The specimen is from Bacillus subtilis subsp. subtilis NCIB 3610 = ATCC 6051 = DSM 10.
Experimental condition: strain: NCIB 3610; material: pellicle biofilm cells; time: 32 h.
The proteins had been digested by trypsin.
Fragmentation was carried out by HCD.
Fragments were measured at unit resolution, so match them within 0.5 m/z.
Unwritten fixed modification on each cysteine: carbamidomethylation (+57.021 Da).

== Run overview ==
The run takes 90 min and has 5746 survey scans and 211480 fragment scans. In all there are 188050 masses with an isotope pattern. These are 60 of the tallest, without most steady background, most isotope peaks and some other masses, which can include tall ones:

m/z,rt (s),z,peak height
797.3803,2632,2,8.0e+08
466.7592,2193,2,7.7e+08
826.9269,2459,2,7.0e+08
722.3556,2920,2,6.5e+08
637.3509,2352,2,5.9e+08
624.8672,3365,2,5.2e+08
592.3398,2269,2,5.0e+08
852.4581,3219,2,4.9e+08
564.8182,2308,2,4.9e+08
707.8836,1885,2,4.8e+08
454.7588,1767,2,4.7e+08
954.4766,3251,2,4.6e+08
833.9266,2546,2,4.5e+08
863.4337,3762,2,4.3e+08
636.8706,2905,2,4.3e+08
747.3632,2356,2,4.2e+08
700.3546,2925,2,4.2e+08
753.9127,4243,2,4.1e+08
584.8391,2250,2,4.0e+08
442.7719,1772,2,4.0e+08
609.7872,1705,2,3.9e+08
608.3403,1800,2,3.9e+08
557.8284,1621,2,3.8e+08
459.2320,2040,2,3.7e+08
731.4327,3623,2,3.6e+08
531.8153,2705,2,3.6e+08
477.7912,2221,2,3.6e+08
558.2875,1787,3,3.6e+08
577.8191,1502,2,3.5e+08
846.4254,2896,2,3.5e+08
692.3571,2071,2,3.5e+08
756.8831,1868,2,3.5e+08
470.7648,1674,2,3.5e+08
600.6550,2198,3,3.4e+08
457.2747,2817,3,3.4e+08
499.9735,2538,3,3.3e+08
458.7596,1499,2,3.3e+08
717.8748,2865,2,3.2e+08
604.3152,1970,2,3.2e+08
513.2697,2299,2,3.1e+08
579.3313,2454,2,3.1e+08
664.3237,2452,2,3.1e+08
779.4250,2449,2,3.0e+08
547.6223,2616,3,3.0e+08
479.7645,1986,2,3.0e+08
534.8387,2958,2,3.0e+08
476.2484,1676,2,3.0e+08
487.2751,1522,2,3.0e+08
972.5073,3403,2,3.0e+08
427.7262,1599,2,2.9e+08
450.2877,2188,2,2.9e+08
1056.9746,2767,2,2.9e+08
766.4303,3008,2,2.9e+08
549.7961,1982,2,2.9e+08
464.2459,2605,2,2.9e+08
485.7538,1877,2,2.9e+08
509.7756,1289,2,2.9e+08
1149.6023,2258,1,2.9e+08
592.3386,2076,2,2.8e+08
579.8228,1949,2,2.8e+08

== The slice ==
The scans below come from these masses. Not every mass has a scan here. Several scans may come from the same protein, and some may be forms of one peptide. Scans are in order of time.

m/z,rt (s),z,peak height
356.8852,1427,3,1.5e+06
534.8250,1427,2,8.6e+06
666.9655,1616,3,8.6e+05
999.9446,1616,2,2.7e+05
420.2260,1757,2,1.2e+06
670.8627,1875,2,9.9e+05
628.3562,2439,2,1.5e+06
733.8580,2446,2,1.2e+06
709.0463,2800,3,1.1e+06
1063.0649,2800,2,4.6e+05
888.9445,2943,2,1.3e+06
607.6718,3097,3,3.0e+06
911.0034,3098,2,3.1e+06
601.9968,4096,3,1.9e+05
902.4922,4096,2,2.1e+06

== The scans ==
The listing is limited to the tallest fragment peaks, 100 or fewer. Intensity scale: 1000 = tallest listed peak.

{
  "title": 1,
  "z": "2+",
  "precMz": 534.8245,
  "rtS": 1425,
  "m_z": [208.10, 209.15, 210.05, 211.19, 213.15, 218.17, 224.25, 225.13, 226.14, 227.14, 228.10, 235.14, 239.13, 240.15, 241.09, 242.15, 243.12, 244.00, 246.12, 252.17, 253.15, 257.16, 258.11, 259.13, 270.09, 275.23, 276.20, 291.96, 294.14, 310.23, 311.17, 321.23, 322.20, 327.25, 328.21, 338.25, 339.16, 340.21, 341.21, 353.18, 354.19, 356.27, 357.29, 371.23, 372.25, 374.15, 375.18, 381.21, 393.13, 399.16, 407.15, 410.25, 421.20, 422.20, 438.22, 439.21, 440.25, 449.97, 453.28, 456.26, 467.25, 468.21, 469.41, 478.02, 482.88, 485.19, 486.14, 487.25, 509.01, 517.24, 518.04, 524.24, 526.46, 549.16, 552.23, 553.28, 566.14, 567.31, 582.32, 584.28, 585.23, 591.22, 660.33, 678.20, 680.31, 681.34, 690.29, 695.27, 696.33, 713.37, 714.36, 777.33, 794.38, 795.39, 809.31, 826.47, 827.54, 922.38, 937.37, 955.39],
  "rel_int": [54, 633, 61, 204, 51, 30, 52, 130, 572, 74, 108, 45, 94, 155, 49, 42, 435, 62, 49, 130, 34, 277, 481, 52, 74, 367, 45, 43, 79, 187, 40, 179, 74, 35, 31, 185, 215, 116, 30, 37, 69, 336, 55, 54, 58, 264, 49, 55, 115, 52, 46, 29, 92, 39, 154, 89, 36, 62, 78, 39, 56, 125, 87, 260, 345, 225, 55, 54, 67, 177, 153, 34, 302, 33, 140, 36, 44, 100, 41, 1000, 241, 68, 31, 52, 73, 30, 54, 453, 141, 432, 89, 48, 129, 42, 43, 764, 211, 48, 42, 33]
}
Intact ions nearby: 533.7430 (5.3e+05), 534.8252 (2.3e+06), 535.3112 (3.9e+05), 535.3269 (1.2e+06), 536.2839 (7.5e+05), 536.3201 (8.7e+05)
Candidate: NKLEPLVQK
Probability correct: 0.99
Peak identities:
225.13,b2-H2O
226.14,b2-NH3
243.12,b2
257.16,y2-H2O
258.11,y2-NH3
275.23,y2
338.25,b3-H2O
339.16,b3-NH3
356.27,b3
357.29,b3 iso1
374.15,y3
375.18,y3 iso1
467.25,b4-H2O
468.21,b4-NH3
478.02,y8 2+
485.19,b4
486.14,b4 iso1
567.31,y5-NH3
582.32,b5
584.28,y5
585.23,y5 iso1
695.27,b6
713.37,y6
714.36,y6 iso1
794.38,b7
795.39,b7 iso1
826.47,y7
827.54,y7 iso1

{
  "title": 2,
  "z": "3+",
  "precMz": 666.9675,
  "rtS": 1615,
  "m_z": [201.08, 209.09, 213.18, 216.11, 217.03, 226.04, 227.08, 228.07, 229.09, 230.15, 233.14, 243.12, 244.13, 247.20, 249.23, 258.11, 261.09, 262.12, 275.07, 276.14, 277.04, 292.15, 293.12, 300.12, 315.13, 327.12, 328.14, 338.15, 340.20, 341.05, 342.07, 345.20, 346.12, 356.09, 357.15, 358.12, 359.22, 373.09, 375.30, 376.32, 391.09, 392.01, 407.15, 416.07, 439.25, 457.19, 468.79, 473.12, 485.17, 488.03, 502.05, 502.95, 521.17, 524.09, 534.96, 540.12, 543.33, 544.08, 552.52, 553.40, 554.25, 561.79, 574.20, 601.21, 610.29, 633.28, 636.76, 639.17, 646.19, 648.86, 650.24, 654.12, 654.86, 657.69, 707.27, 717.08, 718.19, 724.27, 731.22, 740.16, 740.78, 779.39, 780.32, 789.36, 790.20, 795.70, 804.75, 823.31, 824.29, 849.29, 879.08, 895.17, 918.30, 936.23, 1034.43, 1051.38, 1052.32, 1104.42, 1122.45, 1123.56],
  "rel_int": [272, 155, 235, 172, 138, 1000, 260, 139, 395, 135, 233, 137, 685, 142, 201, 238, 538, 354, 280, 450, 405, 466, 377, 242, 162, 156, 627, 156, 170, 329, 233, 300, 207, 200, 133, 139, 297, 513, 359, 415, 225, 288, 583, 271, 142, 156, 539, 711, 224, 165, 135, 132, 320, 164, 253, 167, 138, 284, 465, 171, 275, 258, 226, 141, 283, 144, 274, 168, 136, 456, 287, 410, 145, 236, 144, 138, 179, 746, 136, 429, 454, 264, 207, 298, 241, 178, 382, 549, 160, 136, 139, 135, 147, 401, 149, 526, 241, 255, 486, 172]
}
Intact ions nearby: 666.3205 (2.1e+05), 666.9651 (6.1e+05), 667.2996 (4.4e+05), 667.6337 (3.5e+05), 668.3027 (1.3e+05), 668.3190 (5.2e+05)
Candidate: ENFEGDGQADLVNHGGPDK
Probability correct: 0.99
Peak identities:
226.04,b2-H2O
359.22,y3
373.09,b3-H2O
391.09,b3
416.07,y4
468.79,y9 2+
473.12,y5
561.79,y11 2+
610.29,y6
654.12,y13 2+
707.27,y7-NH3
724.27,y7
731.22,b7-H2O or y15-H2O 2+
740.78,y15 2+
804.75,y16 2+
823.31,y8
824.29,y8 iso1
849.29,a8
1051.38,y10
1052.32,y10 iso1
1122.45,y11
1123.56,y11 iso1

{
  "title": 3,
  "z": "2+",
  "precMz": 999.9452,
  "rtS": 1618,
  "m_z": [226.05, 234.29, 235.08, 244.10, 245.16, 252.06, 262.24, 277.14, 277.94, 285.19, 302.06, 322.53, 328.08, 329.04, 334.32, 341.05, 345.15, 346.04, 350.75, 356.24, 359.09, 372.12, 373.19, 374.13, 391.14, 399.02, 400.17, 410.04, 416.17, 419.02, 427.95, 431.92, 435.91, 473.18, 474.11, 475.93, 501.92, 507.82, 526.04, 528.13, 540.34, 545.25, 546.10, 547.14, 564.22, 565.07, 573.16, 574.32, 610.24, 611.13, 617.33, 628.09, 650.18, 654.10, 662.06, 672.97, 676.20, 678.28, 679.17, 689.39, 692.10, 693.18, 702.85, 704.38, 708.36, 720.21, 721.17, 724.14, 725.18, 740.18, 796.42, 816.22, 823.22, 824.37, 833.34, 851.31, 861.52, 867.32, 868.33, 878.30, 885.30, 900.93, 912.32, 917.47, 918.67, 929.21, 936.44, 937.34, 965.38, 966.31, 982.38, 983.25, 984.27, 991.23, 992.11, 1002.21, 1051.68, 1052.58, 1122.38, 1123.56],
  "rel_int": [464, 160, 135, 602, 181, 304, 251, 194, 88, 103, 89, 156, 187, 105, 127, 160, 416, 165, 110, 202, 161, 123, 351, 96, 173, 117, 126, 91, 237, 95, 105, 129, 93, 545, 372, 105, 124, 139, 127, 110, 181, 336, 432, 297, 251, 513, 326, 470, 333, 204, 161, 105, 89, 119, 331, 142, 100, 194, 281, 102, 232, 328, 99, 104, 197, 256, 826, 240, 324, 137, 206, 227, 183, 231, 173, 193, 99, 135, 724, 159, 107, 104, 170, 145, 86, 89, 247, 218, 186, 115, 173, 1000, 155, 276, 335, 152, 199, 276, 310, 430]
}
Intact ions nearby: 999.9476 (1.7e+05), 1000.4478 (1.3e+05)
The same neutral mass as scan 2, in a different charge state and at about the same time. The peaks in common include that scan's b3, y3, y4, y5, y6, y7, y8 and y11.
Candidate: ENFEGDGQADLVNHGGPDK
Probability correct: 0.99
Peak identities:
226.05,b2-H2O
244.10,b2
262.24,y2
359.09,y3
373.19,b3-H2O
391.14,b3
416.17,y4
473.18,y5
610.24,y6
692.10,b6
724.14,y7
823.22,y8
936.44,y9
1122.38,y11

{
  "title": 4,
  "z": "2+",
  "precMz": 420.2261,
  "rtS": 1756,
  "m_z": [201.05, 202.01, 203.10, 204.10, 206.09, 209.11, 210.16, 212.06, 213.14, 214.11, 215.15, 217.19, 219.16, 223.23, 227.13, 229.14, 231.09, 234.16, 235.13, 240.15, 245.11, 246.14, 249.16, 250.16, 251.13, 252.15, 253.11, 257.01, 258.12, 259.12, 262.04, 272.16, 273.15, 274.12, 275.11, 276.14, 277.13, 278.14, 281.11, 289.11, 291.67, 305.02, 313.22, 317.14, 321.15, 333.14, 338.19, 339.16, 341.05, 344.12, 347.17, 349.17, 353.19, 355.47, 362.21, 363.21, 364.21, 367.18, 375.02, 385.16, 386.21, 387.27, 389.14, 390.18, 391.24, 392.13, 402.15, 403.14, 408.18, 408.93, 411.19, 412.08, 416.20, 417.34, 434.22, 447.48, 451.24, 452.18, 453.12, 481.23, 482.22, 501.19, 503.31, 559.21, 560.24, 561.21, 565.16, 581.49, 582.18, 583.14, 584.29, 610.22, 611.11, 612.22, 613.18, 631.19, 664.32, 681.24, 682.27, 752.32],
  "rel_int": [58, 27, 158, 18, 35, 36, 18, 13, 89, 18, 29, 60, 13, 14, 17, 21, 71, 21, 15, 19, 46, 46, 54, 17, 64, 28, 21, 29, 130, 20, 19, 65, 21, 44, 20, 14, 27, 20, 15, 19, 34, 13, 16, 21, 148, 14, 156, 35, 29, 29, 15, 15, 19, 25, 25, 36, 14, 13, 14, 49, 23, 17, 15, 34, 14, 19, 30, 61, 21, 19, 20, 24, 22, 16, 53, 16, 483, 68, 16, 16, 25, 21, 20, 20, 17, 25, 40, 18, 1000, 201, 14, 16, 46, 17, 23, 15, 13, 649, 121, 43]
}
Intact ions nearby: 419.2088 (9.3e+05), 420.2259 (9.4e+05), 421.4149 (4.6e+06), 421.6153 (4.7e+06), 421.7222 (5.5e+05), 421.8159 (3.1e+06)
Candidate: SAVMLYR
Probability correct: 0.85
Other candidates: anything else (0.15)
Peak identities:
258.12,b3
321.15,y2-NH3
338.19,y2
434.22,y3-NH3
451.24,y3
452.18,y3 iso1
582.18,y4
583.14,y4 iso1
681.24,y5
682.27,y5 iso1
752.32,y6

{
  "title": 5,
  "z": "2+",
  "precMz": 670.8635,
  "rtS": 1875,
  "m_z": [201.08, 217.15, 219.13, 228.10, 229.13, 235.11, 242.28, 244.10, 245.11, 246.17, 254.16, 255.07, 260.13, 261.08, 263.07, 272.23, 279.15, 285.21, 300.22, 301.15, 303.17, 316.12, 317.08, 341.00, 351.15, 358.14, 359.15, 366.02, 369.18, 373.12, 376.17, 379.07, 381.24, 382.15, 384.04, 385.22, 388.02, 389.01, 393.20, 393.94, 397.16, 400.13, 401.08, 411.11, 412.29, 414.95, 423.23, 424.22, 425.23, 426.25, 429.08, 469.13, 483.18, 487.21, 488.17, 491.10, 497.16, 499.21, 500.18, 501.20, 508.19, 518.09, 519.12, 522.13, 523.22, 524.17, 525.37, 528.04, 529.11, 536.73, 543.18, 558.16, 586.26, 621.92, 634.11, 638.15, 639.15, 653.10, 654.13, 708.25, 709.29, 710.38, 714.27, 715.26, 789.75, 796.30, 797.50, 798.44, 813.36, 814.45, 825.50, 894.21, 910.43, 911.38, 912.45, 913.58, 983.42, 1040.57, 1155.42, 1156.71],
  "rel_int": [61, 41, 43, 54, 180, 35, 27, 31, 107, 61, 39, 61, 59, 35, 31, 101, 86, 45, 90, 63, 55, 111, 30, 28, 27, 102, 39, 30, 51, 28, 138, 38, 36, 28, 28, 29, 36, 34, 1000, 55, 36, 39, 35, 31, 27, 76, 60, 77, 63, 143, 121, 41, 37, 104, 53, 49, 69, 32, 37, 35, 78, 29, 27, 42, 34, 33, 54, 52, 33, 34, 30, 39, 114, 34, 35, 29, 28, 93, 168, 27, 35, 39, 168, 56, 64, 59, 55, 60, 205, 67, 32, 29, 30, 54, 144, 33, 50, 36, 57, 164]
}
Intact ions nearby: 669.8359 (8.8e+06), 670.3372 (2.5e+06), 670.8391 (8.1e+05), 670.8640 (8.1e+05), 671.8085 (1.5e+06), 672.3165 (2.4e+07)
Candidate: LDEAVVQVSQPR
Probability correct: 0.50
Other candidates: IDEAVVQVSQPR (0.50)
Peak identities, assuming the first:
201.08,a2
229.13,b2
255.07,y2-NH3
272.23,y2
358.14,b3
400.13,y3
411.11,b4-H2O
429.08,b4
487.21,y4
500.18,a5
586.26,y5
714.27,y6
715.26,y6 iso1
813.36,y7
814.45,y7 iso1
912.45,y8
913.58,y8 iso1
983.42,y9

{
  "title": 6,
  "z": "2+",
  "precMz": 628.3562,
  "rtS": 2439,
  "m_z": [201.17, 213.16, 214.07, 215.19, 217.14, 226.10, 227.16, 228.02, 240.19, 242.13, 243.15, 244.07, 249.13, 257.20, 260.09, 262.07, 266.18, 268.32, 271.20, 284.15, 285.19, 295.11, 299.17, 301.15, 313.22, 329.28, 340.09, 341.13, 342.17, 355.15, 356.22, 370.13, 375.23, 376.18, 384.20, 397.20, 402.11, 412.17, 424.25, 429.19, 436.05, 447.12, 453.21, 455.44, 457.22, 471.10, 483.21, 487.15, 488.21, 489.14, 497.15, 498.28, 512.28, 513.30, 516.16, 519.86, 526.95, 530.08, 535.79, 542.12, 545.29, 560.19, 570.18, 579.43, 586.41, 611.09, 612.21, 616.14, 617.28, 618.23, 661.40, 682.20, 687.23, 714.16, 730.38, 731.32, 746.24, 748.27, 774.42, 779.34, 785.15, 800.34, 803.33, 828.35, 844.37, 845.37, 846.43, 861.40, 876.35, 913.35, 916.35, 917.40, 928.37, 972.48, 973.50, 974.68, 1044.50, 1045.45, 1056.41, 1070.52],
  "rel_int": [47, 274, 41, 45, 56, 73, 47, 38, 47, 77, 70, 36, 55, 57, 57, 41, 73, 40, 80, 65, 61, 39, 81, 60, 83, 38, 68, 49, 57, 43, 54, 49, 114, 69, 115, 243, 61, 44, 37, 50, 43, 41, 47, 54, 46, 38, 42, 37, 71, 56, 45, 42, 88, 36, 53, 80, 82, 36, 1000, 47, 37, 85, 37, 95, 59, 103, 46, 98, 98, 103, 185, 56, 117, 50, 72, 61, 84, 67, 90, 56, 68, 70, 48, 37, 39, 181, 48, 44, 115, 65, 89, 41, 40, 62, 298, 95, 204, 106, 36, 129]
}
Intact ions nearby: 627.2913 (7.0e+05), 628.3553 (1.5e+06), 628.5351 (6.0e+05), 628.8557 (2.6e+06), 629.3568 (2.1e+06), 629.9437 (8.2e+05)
Candidate: VSPGANLELLSR
Probability correct: 0.99
Peak identities:
262.07,y2
266.18,b3-H2O
284.15,b3
313.22,a4
375.23,y3
384.20,a5
412.17,b5
488.21,y4
535.79,y10 2+
617.28,y5
730.38,y6
972.48,y9

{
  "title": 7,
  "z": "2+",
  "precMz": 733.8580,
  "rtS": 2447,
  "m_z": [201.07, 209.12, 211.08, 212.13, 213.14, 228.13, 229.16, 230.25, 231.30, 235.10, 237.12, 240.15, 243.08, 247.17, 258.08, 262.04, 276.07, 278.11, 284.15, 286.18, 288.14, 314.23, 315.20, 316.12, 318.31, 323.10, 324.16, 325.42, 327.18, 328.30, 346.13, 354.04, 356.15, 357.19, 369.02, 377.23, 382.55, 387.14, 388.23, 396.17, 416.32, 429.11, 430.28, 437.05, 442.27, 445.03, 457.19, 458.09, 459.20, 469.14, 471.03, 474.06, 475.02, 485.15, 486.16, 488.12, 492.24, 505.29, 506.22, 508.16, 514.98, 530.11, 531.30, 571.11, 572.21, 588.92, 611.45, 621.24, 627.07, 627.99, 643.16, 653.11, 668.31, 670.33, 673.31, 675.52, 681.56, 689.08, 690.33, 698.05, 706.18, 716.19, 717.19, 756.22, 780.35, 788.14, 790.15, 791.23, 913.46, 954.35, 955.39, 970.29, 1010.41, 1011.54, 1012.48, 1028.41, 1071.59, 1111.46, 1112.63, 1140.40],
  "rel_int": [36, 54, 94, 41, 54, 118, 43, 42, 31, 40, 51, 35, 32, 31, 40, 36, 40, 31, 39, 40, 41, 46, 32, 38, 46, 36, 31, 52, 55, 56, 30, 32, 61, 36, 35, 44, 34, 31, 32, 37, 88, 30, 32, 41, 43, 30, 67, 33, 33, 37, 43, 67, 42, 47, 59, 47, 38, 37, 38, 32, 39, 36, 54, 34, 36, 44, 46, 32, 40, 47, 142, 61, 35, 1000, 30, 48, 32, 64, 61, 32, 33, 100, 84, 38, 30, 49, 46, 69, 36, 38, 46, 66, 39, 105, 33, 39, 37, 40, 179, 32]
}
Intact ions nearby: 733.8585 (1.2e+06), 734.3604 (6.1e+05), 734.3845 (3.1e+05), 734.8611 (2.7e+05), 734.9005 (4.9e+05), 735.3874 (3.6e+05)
Candidate: VQQTGYTGFYFR
Probability correct: 0.90
Peak identities:
211.08,b2-NH3
228.13,b2
356.15,b3
457.19,b4
485.15,y3
1010.41,y8
1111.46,y9

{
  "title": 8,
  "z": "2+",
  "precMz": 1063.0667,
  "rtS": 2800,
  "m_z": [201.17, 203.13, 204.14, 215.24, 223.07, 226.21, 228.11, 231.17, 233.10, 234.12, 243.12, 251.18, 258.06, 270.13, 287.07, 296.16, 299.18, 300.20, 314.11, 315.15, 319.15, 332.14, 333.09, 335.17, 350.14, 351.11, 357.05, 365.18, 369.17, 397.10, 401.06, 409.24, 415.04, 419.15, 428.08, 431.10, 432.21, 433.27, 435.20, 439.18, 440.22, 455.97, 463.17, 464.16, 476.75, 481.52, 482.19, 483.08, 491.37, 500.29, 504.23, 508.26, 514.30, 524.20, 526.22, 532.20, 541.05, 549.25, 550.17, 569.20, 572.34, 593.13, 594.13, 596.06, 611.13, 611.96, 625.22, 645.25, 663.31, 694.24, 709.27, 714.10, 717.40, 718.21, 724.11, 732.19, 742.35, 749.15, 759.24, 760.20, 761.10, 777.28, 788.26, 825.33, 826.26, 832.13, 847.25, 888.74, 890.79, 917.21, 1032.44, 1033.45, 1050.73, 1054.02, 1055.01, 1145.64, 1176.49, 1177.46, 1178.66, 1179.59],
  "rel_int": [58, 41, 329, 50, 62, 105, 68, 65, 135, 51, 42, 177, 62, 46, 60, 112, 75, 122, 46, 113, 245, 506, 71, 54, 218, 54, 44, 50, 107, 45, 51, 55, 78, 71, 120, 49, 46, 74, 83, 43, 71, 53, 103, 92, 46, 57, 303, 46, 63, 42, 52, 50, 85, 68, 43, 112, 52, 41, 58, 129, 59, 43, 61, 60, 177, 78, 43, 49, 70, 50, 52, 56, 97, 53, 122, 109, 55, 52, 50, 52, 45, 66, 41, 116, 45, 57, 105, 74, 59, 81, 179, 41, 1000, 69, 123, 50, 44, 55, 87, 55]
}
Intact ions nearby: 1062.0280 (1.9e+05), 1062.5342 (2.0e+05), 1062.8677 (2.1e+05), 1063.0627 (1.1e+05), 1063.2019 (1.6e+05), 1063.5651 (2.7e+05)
Candidate: YSVLSLNLGKPQTLEYDGK
Probability correct: 0.99
Peak identities:
204.14,y2
223.07,a2
233.10,b2-H2O
251.18,b2
319.15,y3
332.14,b3-H2O
350.14,b3
351.11,b3 iso1
435.20,a4
463.17,b4
482.19,y4
483.08,y4 iso1
532.20,b5-H2O
550.17,b5
611.13,y5
611.96,y5 iso1
645.25,b6-H2O
663.31,b6
732.19,y13 2+
777.28,b7
825.33,y7
826.26,y7 iso1
1032.44,y9-H2O
1055.01,precursor-NH3 2+
1178.66,y10
1179.59,y10 iso1

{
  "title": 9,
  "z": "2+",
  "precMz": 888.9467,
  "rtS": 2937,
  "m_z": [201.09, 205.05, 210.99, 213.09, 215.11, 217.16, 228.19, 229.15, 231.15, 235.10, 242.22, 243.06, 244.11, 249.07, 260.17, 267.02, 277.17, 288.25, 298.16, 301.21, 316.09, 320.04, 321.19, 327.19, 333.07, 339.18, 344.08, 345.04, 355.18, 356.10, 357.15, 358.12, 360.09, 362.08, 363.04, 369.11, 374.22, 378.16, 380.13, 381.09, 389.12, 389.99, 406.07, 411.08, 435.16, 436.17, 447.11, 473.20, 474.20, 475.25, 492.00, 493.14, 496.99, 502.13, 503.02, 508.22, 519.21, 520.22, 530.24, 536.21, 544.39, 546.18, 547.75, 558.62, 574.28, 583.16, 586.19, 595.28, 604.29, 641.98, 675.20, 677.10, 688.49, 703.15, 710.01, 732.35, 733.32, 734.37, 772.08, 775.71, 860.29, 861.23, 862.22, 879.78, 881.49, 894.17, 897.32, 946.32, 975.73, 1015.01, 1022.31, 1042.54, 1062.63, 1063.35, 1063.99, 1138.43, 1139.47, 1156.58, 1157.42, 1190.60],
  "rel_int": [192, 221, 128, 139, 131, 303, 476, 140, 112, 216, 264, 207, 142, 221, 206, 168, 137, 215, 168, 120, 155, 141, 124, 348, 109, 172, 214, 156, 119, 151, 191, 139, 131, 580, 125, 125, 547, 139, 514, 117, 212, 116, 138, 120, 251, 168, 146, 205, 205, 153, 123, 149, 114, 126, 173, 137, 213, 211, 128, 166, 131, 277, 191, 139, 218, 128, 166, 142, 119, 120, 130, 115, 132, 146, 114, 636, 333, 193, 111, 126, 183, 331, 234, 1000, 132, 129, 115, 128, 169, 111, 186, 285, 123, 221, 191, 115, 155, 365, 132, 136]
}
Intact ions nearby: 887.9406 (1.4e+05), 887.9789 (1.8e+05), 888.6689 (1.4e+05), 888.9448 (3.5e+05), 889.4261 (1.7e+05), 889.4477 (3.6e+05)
Candidate: ESYLQNYFGTTVNIK
Probability correct: 0.99
Peak identities:
217.16,b2
260.17,y2
357.15,y3-NH3
362.08,b3-H2O
363.04,b3-H2O iso1
374.22,y3
380.13,b3
381.09,b3 iso1
473.20,y4
493.14,b4
574.28,y5
604.29,b5-NH3
732.35,y7
733.32,y7 iso1
879.78,precursor-H2O 2+
1042.54,y9
1156.58,y10
1157.42,y10 iso1

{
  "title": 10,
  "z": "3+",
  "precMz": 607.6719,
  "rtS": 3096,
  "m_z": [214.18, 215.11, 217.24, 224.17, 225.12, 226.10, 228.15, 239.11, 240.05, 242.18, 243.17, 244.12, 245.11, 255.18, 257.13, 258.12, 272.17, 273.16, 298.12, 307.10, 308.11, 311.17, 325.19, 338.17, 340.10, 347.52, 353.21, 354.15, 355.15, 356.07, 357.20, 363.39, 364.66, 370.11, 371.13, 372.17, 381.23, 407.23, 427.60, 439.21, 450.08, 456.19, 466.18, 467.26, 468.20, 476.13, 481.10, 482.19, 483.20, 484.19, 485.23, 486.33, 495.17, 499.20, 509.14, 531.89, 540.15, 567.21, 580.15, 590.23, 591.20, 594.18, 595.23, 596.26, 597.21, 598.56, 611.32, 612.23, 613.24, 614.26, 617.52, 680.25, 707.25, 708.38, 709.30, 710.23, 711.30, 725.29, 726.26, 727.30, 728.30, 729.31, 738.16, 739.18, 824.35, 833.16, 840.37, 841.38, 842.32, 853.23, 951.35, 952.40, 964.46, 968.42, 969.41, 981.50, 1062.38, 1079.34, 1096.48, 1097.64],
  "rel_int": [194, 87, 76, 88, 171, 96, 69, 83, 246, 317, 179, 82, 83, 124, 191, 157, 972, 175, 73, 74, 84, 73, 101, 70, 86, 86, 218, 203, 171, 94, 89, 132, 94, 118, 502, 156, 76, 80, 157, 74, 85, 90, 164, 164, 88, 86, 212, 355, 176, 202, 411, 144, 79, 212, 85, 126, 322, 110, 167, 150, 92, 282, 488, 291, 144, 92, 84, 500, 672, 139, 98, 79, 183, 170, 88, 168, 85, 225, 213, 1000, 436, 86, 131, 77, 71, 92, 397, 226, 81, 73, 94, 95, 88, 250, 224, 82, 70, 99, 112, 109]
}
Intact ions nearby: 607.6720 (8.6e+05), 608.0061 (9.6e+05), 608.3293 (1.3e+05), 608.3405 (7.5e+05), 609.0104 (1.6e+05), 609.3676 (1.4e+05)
Candidate: QLEQLIQQLNQNVPR
Probability correct: 0.99
Peak identities:
242.18,b2
272.17,y2
307.10,y5 2+
371.13,y3 or b3
482.19,b8-H2O 2+ or b4-NH3
485.23,y4
486.33,y4 iso1
499.20,b4
595.23,y5-H2O or b5-NH3
612.23,b5
613.24,y5
614.26,y5 iso1
710.23,y6-NH3
711.30,y6-NH3 iso1
725.29,b6
727.30,y6
728.30,y6 iso1
824.35,b14 2+
840.37,y7
841.38,y7 iso1
968.42,y8
981.50,b8
1096.48,y9

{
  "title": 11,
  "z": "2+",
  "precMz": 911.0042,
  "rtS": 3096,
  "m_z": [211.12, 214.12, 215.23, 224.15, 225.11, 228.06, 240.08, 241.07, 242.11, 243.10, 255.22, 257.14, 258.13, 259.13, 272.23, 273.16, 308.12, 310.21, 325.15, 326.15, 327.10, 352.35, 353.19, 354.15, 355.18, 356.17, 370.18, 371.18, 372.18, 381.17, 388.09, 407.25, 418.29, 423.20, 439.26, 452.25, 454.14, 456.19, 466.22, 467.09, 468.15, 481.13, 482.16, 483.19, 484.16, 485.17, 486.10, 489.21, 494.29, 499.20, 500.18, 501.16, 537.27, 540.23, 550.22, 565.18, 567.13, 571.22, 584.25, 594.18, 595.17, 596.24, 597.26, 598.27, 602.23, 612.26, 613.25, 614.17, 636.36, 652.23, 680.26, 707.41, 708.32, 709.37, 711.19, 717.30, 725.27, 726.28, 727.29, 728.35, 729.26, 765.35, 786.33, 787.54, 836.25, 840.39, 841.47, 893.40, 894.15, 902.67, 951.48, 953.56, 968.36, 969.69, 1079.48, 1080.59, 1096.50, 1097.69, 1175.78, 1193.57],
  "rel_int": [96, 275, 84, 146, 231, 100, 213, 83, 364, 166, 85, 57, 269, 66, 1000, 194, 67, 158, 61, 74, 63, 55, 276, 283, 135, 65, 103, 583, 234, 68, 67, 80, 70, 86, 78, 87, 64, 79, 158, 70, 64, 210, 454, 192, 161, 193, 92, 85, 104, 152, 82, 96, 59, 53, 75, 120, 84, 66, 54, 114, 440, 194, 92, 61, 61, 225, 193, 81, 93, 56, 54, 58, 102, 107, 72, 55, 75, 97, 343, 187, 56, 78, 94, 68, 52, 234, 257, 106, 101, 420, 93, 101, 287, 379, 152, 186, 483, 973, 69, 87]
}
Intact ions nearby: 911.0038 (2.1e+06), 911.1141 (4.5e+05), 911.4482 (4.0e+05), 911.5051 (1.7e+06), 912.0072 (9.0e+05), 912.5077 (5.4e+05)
Same neutral mass as scan 10, in a different charge state and at about the same time. Shared peaks include that scan's b6, y2, y4, y5, y6, y7, y8 and y9.
Candidate: QLEQLIQQLNQNVPR
Probability correct: 0.99
Peak identities:
214.12,a2
224.15,b2-H2O
225.11,b2-NH3
242.11,b2
272.23,y2
353.19,y3-H2O or b3-H2O
354.15,y3-NH3 or b3-NH3
371.18,y3
481.13,b4-H2O
482.16,b4-NH3
483.19,b4-NH3 iso1
485.17,y4
499.20,b4
584.25,a5
594.18,b5-H2O
595.17,y5-H2O or b5-NH3
612.26,b5
613.25,y5
614.17,y5 iso1
707.41,b6-H2O
708.32,b6-NH3
709.37,y6-H2O
725.27,b6
727.29,y6
728.35,y6 iso1
840.39,y7
951.48,y8-NH3
968.36,y8
1079.48,y9-NH3
1096.50,y9

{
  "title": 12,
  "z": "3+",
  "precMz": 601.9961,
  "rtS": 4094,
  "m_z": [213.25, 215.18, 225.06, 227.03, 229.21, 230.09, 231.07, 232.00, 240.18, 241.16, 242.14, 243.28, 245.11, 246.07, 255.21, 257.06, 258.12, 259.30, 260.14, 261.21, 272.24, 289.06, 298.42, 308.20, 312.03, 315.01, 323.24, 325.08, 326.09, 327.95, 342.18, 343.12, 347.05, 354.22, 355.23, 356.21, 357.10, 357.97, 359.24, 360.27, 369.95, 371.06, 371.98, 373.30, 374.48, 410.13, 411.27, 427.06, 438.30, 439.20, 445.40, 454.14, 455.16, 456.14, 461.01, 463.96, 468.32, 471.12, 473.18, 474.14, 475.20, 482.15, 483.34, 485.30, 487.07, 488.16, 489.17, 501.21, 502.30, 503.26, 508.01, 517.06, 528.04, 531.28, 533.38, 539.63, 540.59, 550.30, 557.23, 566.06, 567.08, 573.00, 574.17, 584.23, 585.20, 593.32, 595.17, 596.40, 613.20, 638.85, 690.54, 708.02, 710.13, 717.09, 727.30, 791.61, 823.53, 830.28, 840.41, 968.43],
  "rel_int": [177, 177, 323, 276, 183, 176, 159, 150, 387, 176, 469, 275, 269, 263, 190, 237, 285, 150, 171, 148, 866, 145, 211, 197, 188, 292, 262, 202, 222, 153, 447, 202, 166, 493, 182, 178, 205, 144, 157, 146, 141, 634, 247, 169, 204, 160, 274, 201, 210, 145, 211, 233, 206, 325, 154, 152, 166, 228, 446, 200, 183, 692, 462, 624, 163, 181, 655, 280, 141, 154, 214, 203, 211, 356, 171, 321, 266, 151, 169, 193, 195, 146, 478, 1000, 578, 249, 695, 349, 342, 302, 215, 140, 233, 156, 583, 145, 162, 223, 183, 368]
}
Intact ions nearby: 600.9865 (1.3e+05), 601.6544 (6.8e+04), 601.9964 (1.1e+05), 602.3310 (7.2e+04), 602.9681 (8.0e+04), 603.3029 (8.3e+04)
Against scan 11, this peptide measures about 17.03 Da lighter. The peaks in common include that scan's y2, y3, y4, y5, y6, y7 and y8. Shifted by that mass: that scan's b2 to 225.06, b4 to 482.15, b5 to 595.17.
Candidate: [-17.0265]-QLEQLIQQLNQNVPR
Probability correct: 0.99
Peak identities:
225.06,b2
272.24,y2
326.09,a3
354.22,b3
371.06,y3
482.15,b4
485.30,y4
539.63,b9 2+
595.17,b5
613.20,y5
727.30,y6
840.41,y7
968.43,y8

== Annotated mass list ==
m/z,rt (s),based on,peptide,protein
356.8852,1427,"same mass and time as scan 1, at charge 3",NKLEPLVQK,spo0J
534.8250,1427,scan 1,NKLEPLVQK,spo0J
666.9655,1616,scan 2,ENFEGDGQADLVNHGGPDK,yflK
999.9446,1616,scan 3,ENFEGDGQADLVNHGGPDK,yflK
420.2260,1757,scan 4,SAVMLYR,yflK
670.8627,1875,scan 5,LDEAVVQVSQPR (I or L uncertain),yflK
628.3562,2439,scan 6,VSPGANLELLSR,yflK
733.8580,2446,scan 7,VQQTGYTGFYFR,yflK
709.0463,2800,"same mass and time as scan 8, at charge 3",YSVLSLNLGKPQTLEYDGK,yflK
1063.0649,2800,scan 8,YSVLSLNLGKPQTLEYDGK,yflK
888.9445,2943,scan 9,ESYLQNYFGTTVNIK,spo0J
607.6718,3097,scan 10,QLEQLIQQLNQNVPR,spo0J
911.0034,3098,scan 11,QLEQLIQQLNQNVPR,spo0J
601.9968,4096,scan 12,[-17.0265]-QLEQLIQQLNQNVPR,spo0J
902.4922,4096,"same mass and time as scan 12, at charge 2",[-17.0265]-QLEQLIQQLNQNVPR,spo0J

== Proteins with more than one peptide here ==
- Scans 1, 9, 10, 11 and 12: 3 peptides of Stage 0 sporulation protein J (spo0J, P26497). These scans cover residues 189-197, 207-221 and 238-252 of its 282 residues.
- Scans 2, 3, 4, 5, 6, 7 and 8: 6 peptides of Uncharacterized protein YflK (yflK, O34542). These scans cover residues 6-24, 37-62, 110-121, 140-151 and 158-169 of its 221 residues.